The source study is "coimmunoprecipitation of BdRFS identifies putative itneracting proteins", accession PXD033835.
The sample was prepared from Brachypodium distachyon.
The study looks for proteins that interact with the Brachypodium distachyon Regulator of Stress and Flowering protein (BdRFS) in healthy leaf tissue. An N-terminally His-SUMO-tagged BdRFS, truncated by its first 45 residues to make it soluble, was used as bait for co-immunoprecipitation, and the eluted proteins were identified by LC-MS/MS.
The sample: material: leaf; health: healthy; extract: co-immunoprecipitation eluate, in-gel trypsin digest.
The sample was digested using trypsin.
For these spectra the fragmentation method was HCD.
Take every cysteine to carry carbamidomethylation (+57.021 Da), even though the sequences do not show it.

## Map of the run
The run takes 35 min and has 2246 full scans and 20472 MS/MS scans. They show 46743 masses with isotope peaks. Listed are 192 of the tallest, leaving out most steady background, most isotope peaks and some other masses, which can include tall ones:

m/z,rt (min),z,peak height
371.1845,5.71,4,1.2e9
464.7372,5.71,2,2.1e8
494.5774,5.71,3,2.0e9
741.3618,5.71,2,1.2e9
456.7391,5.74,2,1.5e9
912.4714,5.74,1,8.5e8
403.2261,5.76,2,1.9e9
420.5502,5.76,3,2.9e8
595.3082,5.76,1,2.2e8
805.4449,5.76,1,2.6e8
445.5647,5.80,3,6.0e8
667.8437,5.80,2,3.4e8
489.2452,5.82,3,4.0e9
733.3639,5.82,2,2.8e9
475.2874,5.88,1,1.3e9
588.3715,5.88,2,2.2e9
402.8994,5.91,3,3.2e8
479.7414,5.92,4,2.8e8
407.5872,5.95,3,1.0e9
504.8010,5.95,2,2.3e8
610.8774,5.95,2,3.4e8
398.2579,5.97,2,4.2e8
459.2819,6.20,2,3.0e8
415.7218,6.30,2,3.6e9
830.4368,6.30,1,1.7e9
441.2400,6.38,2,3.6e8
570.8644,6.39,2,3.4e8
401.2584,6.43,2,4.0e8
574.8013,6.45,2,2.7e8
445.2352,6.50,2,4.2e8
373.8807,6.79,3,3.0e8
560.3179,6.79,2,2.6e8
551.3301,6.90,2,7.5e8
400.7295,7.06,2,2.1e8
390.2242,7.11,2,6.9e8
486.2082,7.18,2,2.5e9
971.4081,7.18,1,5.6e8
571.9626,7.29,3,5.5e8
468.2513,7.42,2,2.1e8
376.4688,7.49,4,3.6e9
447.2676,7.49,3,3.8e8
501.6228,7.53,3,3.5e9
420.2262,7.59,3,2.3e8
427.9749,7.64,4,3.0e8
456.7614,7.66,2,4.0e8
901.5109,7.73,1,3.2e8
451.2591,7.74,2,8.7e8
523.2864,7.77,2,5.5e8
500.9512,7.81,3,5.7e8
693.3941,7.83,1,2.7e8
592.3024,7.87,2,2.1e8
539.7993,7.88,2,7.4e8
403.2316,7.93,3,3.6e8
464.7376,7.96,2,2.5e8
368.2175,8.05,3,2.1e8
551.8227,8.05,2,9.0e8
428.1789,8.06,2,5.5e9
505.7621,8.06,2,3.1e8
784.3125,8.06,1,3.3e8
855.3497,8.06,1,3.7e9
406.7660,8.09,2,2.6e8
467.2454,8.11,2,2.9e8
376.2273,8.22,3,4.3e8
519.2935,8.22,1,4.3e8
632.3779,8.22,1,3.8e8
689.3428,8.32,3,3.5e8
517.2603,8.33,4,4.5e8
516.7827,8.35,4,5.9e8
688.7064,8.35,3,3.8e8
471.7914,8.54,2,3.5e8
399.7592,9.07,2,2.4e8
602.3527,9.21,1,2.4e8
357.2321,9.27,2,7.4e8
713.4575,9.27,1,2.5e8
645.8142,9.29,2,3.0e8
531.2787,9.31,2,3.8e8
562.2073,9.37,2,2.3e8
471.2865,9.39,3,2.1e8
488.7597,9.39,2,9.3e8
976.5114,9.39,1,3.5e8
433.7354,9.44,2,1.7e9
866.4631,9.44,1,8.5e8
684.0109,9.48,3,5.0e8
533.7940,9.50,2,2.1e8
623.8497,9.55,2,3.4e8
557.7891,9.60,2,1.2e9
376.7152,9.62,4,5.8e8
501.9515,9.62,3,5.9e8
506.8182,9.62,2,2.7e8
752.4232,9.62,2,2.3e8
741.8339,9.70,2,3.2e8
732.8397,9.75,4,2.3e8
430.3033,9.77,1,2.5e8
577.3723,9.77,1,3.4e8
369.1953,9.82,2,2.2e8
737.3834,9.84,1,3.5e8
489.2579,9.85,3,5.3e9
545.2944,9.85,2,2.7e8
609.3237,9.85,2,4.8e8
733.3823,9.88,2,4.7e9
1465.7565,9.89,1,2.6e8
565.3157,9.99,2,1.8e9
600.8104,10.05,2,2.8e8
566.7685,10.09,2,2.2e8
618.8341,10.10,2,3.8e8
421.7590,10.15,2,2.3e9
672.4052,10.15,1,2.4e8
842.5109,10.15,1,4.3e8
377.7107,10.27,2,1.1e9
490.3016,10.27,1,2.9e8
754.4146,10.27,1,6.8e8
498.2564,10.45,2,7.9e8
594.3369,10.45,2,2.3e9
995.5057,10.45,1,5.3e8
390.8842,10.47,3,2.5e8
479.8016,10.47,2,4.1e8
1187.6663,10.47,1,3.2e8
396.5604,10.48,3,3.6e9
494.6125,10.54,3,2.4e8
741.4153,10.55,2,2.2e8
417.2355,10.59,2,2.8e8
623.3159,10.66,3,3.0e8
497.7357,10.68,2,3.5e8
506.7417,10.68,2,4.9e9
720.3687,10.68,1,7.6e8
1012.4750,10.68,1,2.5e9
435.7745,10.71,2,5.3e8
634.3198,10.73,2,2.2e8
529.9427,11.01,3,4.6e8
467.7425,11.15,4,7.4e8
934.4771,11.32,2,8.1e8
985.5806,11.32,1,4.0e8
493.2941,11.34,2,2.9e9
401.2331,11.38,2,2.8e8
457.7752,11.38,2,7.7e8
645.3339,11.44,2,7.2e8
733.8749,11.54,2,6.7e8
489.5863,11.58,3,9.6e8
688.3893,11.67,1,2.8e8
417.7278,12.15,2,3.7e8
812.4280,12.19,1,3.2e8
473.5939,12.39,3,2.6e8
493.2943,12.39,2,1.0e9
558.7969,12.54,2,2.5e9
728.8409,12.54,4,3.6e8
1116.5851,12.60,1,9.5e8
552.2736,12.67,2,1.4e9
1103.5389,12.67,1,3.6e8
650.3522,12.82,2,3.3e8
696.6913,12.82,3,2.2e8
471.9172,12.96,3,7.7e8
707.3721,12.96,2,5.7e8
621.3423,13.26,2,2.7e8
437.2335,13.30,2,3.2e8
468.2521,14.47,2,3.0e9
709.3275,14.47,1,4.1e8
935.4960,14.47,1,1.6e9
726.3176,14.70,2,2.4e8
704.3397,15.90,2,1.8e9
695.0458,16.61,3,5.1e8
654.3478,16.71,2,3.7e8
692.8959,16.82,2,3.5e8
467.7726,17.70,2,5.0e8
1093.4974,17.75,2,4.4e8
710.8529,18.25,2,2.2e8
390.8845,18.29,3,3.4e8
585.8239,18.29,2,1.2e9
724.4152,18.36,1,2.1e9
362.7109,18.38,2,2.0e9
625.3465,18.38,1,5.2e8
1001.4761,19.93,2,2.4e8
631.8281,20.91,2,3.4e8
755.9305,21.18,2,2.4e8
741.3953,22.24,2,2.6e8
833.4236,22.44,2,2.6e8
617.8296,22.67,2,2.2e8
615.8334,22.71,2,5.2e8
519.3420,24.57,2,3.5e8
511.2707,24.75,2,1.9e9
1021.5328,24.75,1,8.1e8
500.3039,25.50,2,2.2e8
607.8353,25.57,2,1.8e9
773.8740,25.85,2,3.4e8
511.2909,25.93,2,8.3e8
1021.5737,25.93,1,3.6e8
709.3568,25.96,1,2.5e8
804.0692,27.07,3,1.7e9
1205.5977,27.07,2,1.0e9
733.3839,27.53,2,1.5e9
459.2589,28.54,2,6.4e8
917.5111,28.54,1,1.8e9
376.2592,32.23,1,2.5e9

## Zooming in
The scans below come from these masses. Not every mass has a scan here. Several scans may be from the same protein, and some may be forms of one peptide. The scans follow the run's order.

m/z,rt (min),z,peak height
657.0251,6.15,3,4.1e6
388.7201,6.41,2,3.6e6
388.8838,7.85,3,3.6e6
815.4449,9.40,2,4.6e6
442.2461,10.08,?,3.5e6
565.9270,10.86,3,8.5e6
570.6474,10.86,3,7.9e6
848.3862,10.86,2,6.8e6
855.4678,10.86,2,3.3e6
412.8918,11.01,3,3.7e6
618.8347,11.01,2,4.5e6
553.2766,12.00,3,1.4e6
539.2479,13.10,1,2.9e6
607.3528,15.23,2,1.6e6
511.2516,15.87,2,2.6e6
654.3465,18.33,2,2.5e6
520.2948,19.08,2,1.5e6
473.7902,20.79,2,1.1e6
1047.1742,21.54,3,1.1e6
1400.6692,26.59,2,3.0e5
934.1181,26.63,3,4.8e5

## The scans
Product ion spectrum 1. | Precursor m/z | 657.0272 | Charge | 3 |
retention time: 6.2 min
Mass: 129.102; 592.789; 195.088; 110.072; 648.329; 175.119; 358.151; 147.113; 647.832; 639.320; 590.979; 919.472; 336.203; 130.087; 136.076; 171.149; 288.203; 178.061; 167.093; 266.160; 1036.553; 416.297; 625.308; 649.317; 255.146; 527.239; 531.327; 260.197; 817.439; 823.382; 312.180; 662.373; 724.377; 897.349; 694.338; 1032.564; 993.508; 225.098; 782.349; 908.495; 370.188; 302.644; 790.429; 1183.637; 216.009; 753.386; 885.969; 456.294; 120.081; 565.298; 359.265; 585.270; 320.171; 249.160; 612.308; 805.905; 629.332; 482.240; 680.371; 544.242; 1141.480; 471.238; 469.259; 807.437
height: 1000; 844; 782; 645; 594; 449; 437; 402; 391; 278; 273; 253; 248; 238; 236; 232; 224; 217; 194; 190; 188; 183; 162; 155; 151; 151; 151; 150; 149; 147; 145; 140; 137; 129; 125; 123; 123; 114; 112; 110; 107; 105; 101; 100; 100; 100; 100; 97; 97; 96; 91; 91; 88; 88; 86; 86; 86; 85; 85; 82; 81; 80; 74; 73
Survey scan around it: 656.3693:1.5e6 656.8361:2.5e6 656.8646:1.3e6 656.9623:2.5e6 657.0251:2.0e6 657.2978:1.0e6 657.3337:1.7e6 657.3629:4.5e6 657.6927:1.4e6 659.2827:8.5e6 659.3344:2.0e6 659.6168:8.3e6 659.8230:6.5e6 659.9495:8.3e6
Rank 1: VVHKTDEKIEQSTDVLK
Match probability: 99%
Peak annotations:
- 147.113: y1
- 260.197: y2
- 359.265: y3
- 662.373: y6
- 790.429: y7
- 919.472: y8
- 1032.564: y9
- 753.386: y13++
- 817.439: y14++
- 885.969: y15++
- 590.979: y15+++
- 336.203: b3
- 680.371: b6
- 469.259: b8++
- 805.905: b14++
- 129.102: y1-H2O
- 130.087: y1-NH3
- 171.149: a2
- 110.072: imm H

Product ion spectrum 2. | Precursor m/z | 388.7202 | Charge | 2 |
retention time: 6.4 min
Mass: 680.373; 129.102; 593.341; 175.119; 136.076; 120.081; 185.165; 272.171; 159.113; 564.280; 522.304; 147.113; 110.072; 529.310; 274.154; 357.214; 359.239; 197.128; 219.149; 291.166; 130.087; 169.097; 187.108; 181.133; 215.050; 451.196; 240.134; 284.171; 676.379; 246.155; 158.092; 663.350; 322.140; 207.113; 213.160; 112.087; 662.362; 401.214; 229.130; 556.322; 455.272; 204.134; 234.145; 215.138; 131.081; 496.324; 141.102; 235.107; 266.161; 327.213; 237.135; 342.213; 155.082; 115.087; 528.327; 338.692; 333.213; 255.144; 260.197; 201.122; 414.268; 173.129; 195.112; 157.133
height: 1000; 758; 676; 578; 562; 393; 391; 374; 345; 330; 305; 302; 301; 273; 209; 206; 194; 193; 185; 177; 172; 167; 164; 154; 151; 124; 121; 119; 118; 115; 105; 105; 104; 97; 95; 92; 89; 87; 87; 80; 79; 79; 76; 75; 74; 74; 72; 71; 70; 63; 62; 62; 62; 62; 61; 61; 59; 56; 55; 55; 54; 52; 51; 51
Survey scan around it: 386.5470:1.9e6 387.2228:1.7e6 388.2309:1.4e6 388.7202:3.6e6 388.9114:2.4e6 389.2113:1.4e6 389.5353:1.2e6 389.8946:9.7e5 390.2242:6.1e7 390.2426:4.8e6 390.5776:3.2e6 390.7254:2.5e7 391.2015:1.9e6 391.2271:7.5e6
Rank 1: LVLCSGK
Match probability: 95%
Peak annotations:
- 147.113: y1
- 204.134: y2
- 291.166: y3
- 451.196: y4
- 564.280: y5
- 663.350: y6
- 213.160: b2
- 129.102: y1-H2O
- 130.087: y1-NH3
- 187.108: y2-NH3
- 185.165: a2

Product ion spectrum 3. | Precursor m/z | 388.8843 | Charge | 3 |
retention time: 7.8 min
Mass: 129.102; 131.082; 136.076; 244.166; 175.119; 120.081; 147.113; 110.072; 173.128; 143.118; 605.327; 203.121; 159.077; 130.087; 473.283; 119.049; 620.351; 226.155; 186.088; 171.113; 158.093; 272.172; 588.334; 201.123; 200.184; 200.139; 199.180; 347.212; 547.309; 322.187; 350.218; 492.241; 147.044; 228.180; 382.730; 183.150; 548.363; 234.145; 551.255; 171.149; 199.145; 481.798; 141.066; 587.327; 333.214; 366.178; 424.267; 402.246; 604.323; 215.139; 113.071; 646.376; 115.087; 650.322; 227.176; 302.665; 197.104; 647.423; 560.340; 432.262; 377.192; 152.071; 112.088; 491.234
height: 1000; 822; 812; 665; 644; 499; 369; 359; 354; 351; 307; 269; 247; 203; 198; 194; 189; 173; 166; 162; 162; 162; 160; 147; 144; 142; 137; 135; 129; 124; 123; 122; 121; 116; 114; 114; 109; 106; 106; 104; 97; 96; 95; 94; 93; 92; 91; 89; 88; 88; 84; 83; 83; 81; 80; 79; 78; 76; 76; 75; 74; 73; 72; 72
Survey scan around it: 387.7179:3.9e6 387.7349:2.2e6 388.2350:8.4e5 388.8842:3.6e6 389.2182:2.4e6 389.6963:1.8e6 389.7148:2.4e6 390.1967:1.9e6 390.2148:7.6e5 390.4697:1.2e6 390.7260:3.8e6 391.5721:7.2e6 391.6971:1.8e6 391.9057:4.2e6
Rank 1: SANADIHVIPK
Match probability: 90%
Peak annotations:
- 147.113: y1
- 244.166: y2
- 159.077: b2
- 129.102: y1-H2O
- 130.087: y1-NH3
- 226.155: y2-H2O
- 402.246: y7-H2O++
- 141.066: b2-H2O
- 131.082: a2
- 350.218: internal IHV
- 366.178: internal DIH
- 110.072: imm H

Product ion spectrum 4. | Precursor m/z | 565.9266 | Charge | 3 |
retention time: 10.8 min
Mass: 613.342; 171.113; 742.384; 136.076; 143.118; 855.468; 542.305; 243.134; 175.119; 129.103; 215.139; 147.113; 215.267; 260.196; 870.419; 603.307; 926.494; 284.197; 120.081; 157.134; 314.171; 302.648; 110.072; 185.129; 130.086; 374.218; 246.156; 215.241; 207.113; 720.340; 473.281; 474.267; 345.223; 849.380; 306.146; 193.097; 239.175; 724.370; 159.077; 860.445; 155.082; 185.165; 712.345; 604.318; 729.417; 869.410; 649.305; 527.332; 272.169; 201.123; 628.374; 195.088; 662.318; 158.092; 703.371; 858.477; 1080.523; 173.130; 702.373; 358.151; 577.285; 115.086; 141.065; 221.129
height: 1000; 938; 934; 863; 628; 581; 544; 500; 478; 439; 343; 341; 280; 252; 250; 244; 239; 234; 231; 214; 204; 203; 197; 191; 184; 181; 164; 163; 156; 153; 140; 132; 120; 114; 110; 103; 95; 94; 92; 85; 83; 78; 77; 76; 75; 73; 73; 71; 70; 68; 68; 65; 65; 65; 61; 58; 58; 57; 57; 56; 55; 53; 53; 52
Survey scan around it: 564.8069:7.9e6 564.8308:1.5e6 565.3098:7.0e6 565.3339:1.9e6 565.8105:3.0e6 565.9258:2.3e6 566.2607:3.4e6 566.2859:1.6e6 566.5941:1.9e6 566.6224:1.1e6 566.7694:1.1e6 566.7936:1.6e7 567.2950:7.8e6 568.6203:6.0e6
Rank 1: YADEHGYGTVEEAVR
Match probability: 99%
Peak annotations:
- 175.119: y1
- 345.223: y3
- 474.267: y4
- 603.307: y5
- 702.373: y6
- 860.445: y8
- 1080.523: y10
- 158.092: y1-NH3
- 207.113: a2
- 110.072: imm H
- 136.076: imm Y

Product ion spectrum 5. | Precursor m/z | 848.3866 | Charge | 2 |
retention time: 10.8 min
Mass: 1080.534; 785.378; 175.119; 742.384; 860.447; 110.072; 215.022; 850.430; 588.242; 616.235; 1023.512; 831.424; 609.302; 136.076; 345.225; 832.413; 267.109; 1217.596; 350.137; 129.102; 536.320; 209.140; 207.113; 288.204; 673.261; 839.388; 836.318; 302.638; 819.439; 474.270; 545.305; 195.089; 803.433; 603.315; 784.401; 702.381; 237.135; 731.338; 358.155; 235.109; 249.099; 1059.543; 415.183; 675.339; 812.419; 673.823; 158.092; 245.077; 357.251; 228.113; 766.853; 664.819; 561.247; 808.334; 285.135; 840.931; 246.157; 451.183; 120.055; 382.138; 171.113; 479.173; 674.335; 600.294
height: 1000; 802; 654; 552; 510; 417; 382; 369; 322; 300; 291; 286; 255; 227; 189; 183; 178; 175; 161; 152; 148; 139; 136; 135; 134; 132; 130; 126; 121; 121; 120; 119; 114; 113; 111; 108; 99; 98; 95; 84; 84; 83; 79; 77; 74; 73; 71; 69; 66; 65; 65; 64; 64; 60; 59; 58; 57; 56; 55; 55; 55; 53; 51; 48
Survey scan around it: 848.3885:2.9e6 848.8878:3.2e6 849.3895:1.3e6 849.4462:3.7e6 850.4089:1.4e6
Same neutral mass as scan 4, at another charge and at about the same time. Recurring here: that scan's y1, y3, y4, y5, y6, y8 and y10.
Rank 1: YADEHGYGTVEEAVR
Match probability: 99%
Peak annotations:
- 175.119: y1
- 345.225: y3
- 474.270: y4
- 603.315: y5
- 702.381: y6
- 803.433: y7
- 860.447: y8
- 1023.512: y9
- 1080.534: y10
- 1217.596: y11
- 609.302: y11++
- 673.823: y12++
- 731.338: y13++
- 766.853: y14++
- 235.109: b2
- 350.137: b3
- 479.173: b4
- 616.235: b5
- 673.261: b6
- 836.318: b7
- 158.092: y1-NH3
- 600.294: y11-H2O++
- 664.819: y12-H2O++
- 207.113: a2
- 451.183: a4
- 588.242: a5
- 808.334: a7
- 839.388: precursor-H2O++
- 171.113: internal AV
- 195.089: internal HG
- 245.077: internal DE
- 249.099: internal EH-H2O
- 267.109: internal EH
- 358.155: internal HGY
- 382.138: internal DEH
- 110.072: imm H
- 136.076: imm Y

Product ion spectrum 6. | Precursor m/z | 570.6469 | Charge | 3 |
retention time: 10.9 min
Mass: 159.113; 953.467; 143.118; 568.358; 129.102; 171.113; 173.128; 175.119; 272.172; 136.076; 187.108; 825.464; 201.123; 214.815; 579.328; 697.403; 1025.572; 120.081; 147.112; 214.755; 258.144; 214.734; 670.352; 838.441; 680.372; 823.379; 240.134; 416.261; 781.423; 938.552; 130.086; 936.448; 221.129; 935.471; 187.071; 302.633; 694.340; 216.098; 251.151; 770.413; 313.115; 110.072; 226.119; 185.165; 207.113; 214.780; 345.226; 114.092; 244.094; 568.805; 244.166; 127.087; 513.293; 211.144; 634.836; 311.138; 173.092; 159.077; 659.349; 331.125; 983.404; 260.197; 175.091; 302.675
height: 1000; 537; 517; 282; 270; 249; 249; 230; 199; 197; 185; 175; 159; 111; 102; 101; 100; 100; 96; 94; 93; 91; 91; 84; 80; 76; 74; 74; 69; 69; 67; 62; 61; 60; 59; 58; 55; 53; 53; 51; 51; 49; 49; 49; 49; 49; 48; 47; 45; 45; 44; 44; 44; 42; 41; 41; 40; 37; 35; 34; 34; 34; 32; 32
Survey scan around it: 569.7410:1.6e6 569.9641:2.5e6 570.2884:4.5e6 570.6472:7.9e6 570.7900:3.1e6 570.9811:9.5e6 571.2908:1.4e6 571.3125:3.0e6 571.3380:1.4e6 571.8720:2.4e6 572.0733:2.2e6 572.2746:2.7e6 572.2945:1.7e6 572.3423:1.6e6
Rank 1: AVSLADQSIQEPAKPR
Match probability: 99%
Peak annotations:
- 175.119: y1
- 272.172: y2
- 568.358: y5
- 697.403: y6
- 825.464: y7
- 938.552: y8
- 1025.572: y9
- 513.293: y9++
- 634.836: y11++
- 670.352: y12++
- 770.413: y14++
- 171.113: b2
- 258.144: b3
- 680.372: y6-NH3
- 568.805: y10-NH3++
- 240.134: b3-H2O
- 143.118: a2
- 313.115: internal DQS-H2O
- 331.125: internal DQS

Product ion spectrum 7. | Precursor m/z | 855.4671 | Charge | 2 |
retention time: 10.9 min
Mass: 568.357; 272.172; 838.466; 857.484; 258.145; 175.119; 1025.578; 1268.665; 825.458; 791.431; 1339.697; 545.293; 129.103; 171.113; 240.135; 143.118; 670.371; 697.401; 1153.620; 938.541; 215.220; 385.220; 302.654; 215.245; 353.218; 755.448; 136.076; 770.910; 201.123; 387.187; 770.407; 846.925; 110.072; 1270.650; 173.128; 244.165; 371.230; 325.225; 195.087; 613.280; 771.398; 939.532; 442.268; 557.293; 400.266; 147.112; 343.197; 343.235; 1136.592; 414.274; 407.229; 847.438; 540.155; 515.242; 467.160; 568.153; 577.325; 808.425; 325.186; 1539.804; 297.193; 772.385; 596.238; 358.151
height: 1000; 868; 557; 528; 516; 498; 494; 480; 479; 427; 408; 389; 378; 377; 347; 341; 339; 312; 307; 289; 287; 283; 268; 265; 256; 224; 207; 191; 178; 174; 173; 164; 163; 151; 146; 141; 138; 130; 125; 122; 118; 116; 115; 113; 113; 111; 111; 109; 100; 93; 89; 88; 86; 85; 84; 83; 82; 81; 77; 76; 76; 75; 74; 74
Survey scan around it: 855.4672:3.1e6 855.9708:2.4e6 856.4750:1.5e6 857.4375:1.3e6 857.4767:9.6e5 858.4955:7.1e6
The same neutral mass as scan 6, in a different charge state and at about the same time. The peaks in common include scan 6's y1, y2, y5, y6, y7, y8, y9 and y14++.
Rank 1: AVSLADQSIQEPAKPR
Match probability: 99%
Peak annotations:
- 175.119: y1
- 272.172: y2
- 400.266: y3
- 568.357: y5
- 697.401: y6
- 825.458: y7
- 938.541: y8
- 1025.578: y9
- 1153.620: y10
- 577.325: y10++
- 1268.665: y11
- 1339.697: y12
- 1539.804: y14
- 770.407: y14++
- 171.113: b2
- 258.145: b3
- 371.230: b4
- 442.268: b5
- 557.293: b6
- 772.385: b8
- 808.425: y7-NH3
- 240.135: b3-H2O
- 353.218: b4-H2O
- 143.118: a2
- 343.235: a4
- 414.274: a5
- 173.128: internal SL-CO
- 201.123: internal SL
- 297.193: internal PAK
- 387.187: internal SLAD
- 770.910: y14++ iso1

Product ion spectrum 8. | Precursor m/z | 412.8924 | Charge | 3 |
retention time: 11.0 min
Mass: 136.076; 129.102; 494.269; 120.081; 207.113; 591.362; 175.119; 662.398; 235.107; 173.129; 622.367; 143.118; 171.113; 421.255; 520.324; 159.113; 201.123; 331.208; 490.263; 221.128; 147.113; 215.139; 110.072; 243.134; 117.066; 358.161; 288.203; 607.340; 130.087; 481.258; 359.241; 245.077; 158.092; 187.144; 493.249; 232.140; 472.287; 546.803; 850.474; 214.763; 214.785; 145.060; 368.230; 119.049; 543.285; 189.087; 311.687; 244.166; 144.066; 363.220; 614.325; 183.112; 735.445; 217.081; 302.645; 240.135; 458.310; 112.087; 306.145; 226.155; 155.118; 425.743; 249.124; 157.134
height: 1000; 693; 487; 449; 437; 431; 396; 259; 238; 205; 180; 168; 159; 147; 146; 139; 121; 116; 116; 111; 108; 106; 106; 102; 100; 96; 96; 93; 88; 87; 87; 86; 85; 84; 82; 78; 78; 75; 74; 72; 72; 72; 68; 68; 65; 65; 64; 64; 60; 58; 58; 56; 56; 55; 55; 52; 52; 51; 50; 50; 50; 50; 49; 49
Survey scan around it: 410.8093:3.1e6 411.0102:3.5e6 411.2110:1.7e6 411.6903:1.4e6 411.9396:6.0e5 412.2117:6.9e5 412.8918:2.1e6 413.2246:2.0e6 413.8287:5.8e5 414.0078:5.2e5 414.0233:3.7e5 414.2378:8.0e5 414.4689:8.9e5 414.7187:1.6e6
Rank 1: GSIEDIKYVGR
Match probability: 99%
Peak annotations:
- 175.119: y1
- 232.140: y2
- 331.208: y3
- 494.269: y4
- 622.367: y5
- 311.687: y5++
- 735.445: y6
- 368.230: y6++
- 850.474: y7
- 425.743: y7++
- 490.263: y8++
- 546.803: y9++
- 145.060: b2
- 158.092: y1-NH3
- 481.258: y8-H2O++
- 240.135: b3-H2O
- 117.066: a2
- 358.161: internal IED
- 112.087: imm R-NH3
- 136.076: imm Y

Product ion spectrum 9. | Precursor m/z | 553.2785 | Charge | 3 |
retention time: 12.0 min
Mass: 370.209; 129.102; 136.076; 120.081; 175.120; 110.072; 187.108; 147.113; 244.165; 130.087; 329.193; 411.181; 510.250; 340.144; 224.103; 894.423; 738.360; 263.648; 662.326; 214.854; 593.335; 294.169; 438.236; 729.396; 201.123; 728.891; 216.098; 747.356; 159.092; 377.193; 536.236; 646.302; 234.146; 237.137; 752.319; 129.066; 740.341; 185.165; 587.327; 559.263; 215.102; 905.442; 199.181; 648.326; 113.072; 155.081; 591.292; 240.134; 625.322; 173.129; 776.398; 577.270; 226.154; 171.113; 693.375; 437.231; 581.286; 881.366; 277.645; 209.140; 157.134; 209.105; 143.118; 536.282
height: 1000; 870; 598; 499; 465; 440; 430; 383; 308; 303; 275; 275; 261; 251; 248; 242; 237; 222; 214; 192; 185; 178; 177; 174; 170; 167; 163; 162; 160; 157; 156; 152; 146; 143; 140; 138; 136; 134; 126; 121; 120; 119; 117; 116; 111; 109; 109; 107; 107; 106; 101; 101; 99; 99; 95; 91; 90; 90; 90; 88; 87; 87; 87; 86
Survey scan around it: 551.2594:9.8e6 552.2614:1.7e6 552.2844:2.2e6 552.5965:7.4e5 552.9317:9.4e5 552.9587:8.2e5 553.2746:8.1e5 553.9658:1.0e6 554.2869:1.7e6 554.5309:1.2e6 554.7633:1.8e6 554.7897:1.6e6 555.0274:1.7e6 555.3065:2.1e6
Rank 1: RHPYAQAWDDALSK
Match probability: 99%
Peak annotations:
- 147.113: y1
- 234.146: y2
- 648.326: y6
- 905.442: y8
- 294.169: b2
- 277.645: b4++
- 625.322: b5
- 377.193: b6++
- 129.102: y1-H2O
- 130.087: y1-NH3
- 201.123: y4-NH3++
- 187.108: b3-H2O++
- 536.282: b4-H2O
- 747.356: b13-H2O++
- 110.072: imm H
- 136.076: imm Y
- 159.092: imm W

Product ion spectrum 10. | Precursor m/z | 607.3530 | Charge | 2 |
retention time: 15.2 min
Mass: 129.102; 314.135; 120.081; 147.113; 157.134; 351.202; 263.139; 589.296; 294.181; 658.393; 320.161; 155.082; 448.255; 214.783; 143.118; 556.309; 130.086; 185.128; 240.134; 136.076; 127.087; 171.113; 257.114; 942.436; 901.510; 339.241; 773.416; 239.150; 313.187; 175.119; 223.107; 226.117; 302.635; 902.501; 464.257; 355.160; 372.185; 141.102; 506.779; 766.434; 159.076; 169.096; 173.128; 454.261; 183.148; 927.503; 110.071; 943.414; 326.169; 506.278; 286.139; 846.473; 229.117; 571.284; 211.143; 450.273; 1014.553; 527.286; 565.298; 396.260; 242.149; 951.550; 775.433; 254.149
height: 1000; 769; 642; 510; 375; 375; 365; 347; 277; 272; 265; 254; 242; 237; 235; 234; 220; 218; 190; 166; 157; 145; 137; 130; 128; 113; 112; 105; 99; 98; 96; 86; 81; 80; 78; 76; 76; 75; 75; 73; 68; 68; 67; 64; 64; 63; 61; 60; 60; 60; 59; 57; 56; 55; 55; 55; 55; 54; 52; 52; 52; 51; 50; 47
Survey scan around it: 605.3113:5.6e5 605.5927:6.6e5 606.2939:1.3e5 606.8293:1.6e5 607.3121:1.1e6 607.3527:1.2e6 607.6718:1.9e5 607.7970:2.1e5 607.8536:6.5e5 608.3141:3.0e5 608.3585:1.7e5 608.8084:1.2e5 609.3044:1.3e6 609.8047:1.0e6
Rank 1: ALQKDPIKGPF
Match probability: 99%
Peak annotations:
- 263.139: y2
- 320.161: y3
- 448.255: y4
- 658.393: y6
- 773.416: y7
- 901.510: y8
- 185.128: b2
- 313.187: b3
- 556.309: b5
- 766.434: b7
- 951.550: b9
- 506.278: y9-H2O++
- 506.779: y9-NH3++
- 157.134: a2
- 326.169: internal DPI
- 339.241: internal PIK
- 372.185: internal QKD
- 396.260: internal PIKG
- 120.081: imm F

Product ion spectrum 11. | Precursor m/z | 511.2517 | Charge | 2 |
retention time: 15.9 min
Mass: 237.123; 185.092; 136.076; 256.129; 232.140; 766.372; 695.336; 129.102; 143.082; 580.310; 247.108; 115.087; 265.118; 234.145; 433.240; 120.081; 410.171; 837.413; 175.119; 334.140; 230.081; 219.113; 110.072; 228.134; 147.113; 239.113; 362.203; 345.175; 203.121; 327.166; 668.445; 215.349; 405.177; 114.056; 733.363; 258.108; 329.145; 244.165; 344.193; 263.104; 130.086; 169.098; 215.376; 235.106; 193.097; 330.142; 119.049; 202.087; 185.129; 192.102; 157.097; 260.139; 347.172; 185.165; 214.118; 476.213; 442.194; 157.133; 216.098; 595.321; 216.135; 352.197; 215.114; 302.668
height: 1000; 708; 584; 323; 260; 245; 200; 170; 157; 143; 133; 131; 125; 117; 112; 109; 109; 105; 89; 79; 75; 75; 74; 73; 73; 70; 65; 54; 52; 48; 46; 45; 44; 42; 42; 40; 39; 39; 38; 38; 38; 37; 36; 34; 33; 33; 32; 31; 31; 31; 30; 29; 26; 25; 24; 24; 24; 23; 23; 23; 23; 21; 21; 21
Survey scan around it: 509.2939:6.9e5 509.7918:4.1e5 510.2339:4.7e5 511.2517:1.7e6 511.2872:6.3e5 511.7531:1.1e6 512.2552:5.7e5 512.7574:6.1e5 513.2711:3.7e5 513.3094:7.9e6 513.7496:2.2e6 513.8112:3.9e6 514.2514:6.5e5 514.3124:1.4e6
Rank 1: (+42.01)-AAAADFAQSK
Match probability: 99%
Peak annotations:
- 147.113: y1
- 234.145: y2
- 362.203: y3
- 433.240: y4
- 580.310: y5
- 695.336: y6
- 766.372: y7
- 837.413: y8
- 114.056: b1
- 185.092: b2
- 256.129: b3
- 327.166: b4
- 442.194: b5
- 129.102: y1-H2O
- 130.086: y1-NH3
- 216.135: y2-H2O
- 344.193: y3-H2O
- 345.175: y3-NH3
- 157.097: a2
- 228.134: a3
- 214.118: internal AAA
- 258.108: internal AAD
- 329.145: internal AAAD
- 334.140: internal ADF
- 347.172: internal FAQ
- 405.177: internal AADF
- 120.081: imm F

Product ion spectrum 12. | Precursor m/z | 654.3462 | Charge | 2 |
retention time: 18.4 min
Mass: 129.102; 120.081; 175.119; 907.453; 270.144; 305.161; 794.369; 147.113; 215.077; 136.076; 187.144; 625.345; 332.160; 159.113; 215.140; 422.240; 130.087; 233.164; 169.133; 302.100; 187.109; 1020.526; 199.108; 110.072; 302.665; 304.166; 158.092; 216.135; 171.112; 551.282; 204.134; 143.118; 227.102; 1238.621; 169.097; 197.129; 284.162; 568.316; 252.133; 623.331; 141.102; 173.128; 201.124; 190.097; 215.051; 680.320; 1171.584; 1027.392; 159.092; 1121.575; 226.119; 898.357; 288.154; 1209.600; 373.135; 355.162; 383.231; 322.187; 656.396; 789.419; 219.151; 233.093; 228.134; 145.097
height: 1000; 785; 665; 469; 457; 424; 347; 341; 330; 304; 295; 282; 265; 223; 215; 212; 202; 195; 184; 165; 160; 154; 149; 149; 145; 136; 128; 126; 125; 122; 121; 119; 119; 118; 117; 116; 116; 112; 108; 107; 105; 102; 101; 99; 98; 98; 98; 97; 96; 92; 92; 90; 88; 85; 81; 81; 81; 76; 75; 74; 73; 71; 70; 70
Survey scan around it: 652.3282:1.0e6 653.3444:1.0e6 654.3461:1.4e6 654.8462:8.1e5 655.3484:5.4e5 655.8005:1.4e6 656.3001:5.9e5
Rank 1: VSTILNEEFQK
Match probability: 99%
Peak annotations:
- 147.113: y1
- 422.240: y3
- 551.282: y4
- 680.320: y5
- 794.369: y6
- 907.453: y7
- 1020.526: y8
- 1121.575: y9
- 187.109: b2
- 288.154: b3
- 129.102: y1-H2O
- 130.087: y1-NH3
- 169.097: b2-H2O
- 270.144: b3-H2O
- 383.231: b4-H2O
- 159.113: a2
- 373.135: internal NEE
- 120.081: imm F

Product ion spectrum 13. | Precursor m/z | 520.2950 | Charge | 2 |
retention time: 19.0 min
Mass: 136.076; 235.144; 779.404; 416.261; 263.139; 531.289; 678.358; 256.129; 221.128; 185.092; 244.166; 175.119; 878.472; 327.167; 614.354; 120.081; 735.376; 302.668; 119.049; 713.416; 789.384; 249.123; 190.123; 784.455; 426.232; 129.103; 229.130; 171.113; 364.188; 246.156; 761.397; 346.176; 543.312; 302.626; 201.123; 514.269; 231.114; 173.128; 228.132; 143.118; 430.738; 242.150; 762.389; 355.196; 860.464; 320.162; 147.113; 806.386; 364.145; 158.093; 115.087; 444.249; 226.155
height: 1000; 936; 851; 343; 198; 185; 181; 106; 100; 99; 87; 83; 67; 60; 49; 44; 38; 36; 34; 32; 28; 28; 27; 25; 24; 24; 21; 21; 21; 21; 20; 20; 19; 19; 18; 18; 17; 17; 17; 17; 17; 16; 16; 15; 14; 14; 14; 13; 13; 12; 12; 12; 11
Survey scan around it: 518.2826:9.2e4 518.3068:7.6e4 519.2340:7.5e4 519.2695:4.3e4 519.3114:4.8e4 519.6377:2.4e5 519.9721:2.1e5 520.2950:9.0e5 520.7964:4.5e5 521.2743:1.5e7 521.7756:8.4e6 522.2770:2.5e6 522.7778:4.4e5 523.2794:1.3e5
Rank 1: (+42.01)-AAAAVAVAEPK
Match probability: 90%
Peak annotations:
- 147.113: y1
- 244.166: y2
- 444.249: y4
- 543.312: y5
- 614.354: y6
- 713.416: y7
- 784.455: y8
- 185.092: b2
- 256.129: b3
- 327.167: b4
- 426.232: b5
- 129.103: y1-H2O
- 226.155: y2-H2O
- 355.196: y3-H2O
- 228.132: a3

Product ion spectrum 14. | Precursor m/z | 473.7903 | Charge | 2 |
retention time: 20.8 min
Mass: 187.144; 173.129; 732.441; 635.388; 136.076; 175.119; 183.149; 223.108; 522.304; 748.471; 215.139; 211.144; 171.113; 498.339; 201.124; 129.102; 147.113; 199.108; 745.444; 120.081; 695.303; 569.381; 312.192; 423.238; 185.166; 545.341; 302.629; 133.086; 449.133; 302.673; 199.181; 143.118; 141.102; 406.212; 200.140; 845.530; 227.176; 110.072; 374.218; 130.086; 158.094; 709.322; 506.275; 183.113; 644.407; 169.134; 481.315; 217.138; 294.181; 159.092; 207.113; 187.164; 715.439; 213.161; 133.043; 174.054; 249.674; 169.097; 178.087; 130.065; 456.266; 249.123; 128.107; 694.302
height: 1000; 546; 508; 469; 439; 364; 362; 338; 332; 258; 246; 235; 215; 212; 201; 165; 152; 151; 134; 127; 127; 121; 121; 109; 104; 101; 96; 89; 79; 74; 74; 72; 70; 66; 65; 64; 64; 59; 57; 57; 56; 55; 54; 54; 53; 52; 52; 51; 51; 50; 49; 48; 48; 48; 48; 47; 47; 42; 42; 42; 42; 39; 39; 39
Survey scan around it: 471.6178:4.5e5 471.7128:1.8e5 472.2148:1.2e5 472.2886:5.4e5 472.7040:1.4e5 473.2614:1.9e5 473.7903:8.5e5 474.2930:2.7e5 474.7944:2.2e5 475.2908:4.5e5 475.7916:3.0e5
Rank 1: TPIIVFTR
Match probability: 95%
Peak annotations:
- 175.119: y1
- 423.238: y3
- 522.304: y4
- 635.388: y5
- 748.471: y6
- 845.530: y7
- 199.108: b2
- 312.192: b3
- 158.094: y1-NH3
- 406.212: y3-NH3
- 294.181: b3-H2O
- 171.113: a2
- 120.081: imm F

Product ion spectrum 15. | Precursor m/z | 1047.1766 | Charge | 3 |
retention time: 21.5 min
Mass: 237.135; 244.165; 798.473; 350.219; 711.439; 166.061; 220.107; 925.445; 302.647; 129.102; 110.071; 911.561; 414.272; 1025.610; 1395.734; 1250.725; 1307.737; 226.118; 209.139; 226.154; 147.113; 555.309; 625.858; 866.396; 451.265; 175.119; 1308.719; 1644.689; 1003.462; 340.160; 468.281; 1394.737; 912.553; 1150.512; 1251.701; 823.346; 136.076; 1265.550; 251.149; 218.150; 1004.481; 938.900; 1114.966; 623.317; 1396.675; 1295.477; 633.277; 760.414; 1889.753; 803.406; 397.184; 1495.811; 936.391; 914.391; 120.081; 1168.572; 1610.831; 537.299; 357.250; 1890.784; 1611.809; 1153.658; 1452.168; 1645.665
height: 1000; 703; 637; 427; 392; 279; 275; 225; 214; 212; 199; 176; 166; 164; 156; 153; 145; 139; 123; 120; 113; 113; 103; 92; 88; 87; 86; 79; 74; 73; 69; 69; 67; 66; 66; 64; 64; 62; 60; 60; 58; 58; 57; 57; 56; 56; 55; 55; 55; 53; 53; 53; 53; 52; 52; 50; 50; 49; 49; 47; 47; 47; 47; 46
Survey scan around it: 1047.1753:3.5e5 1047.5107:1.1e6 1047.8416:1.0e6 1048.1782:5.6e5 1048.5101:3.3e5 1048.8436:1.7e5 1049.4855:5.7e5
Rank 1: VHLTGDNEHFDTYDTSGPQNISPSLGLPK
Match probability: 99%
Peak annotations:
- 147.113: y1
- 244.165: y2
- 357.250: y3
- 414.272: y4
- 711.439: y7
- 798.473: y8
- 911.561: y9
- 1025.610: y10
- 1153.658: y11
- 1250.725: y12
- 625.858: y12++
- 1307.737: y13
- 1495.811: y15
- 1610.831: y16
- 1452.168: y27++
- 237.135: b2
- 350.219: b3
- 451.265: b4
- 623.317: b6
- 866.396: b8
- 1003.462: b9
- 1150.512: b10
- 1265.550: b11
- 633.277: b11++
- 1644.689: b14
- 1114.966: b20++
- 129.102: y1-H2O
- 226.154: y2-H2O
- 936.391: b17-H2O++
- 209.139: a2
- 226.118: internal PQ
- 251.149: internal HL
- 340.160: internal PQN
- 397.184: internal GPQN
- 468.281: internal PSLGL
- 110.071: imm H
- 120.081: imm F
- 136.076: imm Y

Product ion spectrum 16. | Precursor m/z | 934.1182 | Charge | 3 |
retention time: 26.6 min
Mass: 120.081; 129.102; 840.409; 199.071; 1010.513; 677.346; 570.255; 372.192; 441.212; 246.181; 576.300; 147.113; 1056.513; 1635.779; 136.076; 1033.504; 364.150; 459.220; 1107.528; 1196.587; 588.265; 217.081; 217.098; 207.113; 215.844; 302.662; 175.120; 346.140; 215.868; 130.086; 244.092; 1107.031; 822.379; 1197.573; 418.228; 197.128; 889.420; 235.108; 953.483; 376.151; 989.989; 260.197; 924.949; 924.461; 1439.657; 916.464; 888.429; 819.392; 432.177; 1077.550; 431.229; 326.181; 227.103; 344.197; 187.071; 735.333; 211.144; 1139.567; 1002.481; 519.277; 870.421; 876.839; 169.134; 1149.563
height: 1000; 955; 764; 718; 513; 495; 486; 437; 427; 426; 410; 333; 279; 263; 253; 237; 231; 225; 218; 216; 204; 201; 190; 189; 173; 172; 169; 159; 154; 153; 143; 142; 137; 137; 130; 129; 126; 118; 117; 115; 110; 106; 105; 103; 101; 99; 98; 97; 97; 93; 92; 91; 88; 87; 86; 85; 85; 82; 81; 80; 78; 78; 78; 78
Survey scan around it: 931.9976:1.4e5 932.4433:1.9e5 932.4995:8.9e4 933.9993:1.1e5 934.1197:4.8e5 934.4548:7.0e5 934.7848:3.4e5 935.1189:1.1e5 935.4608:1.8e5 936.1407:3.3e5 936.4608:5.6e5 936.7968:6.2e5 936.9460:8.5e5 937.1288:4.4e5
Rank 1: (-17.03)-QIFSEFSGGTKPVNEGEGLYTGTGDVK
Match probability: 99%
Peak annotations:
- 147.113: y1
- 246.181: y2
- 418.228: y4
- 519.277: y5
- 576.300: y6
- 677.346: y7
- 840.409: y8
- 953.483: y9
- 1010.513: y10
- 1139.567: y11
- 1196.587: y12
- 1439.657: y14
- 1635.779: y16
- 989.989: y20++
- 1033.504: y21++
- 1107.031: y22++
- 372.192: b3
- 459.220: b4
- 588.265: b5
- 735.333: b6
- 129.102: y1-H2O
- 130.086: y1-NH3
- 924.461: y18-NH3++
- 207.113: b2-H2O
- 441.212: b4-H2O
- 570.255: b5-H2O
- 197.128: a2
- 344.197: a3
- 431.229: a4
- 187.071: internal EG
- 199.071: internal SE-H2O
- 217.081: internal SE
- 217.098: internal FS-H2O
- 235.108: internal FS
- 244.092: internal NE
- 346.140: internal FSE-H2O
- 364.150: internal FSE
- 120.081: imm F
- 136.076: imm Y
- 1107.528: y22++ iso1

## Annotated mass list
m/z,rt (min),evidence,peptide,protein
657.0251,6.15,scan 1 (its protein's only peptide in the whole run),VVHKTDEKIEQSTDVLK,Uncharacterized protein (I1I558) (rests on one peptide)
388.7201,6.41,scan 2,LVLCSGK,"2-oxoglutarate dehydrogenase, mitochondrial (I1IX47)"
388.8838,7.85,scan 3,SANADIHVIPK,Pyruvate kinase (I1I6C4)
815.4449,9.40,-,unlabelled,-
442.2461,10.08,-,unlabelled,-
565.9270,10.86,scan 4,YADEHGYGTVEEAVR,ThiC-associated domain-containing protein (I1GPL5)
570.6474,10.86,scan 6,AVSLADQSIQEPAKPR,ThiC-associated domain-containing protein (I1GPL5)
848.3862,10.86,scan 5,YADEHGYGTVEEAVR,ThiC-associated domain-containing protein (I1GPL5)
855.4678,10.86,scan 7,AVSLADQSIQEPAKPR,ThiC-associated domain-containing protein (I1GPL5)
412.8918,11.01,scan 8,GSIEDIKYVGR,"2-oxoglutarate dehydrogenase, mitochondrial (I1IX47)"
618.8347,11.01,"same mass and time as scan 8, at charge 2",GSIEDIKYVGR,"2-oxoglutarate dehydrogenase, mitochondrial (I1IX47)"
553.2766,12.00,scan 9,RHPYAQAWDDALSK,ThiC-associated domain-containing protein (I1GPL5)
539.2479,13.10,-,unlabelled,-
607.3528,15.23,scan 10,ALQKDPIKGPF,"2-oxoglutarate dehydrogenase, mitochondrial (I1IX47)"
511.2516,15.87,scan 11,(+42.01)-AAAADFAQSK,tRNA-binding domain-containing protein (A0A2K2DFT3)
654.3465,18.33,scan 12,VSTILNEEFQK,"2-oxoglutarate dehydrogenase, mitochondrial (I1IX47)"
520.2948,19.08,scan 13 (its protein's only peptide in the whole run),(+42.01)-AAAAVAVAEPK,NEDD8-activating enzyme E1 regulatory subunit (A0A0Q3N6Z9) (rests on one peptide)
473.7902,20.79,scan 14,TPIIVFTR,Pyruvate kinase (I1I6C4)
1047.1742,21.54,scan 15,VHLTGDNEHFDTYDTSGPQNISPSLGLPK,ThiC-associated domain-containing protein (I1GPL5)
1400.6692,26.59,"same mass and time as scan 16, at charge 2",(-17.03)-QIFSEFSGGTKPVNEGEGLYTGTGDVK,"2-oxoglutarate dehydrogenase, mitochondrial (I1IX47)"
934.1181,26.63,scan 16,(-17.03)-QIFSEFSGGTKPVNEGEGLYTGTGDVK,"2-oxoglutarate dehydrogenase, mitochondrial (I1IX47)"

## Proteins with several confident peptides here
- Scans 2, 8, 10, 12 and 16: 5 peptides of 2-oxoglutarate dehydrogenase, mitochondrial (LOC100839262, I1IX47). These scans cover residues 307-333, 546-556, 890-896, 971-981 and 1006-1016 of its 1016 residues.
- Scans 3 and 14: 2 peptides of Pyruvate kinase (LOC100830749, I1I6C4). These scans cover residues 291-301 and 463-470 of its 566 residues.
- Scans 4, 5, 6, 7, 9 and 15: 4 peptides of ThiC-associated domain-containing protein (LOC100843013, I1GPL5). These scans cover residues 55-70, 119-147, 519-532 and 590-604 of its 643 residues.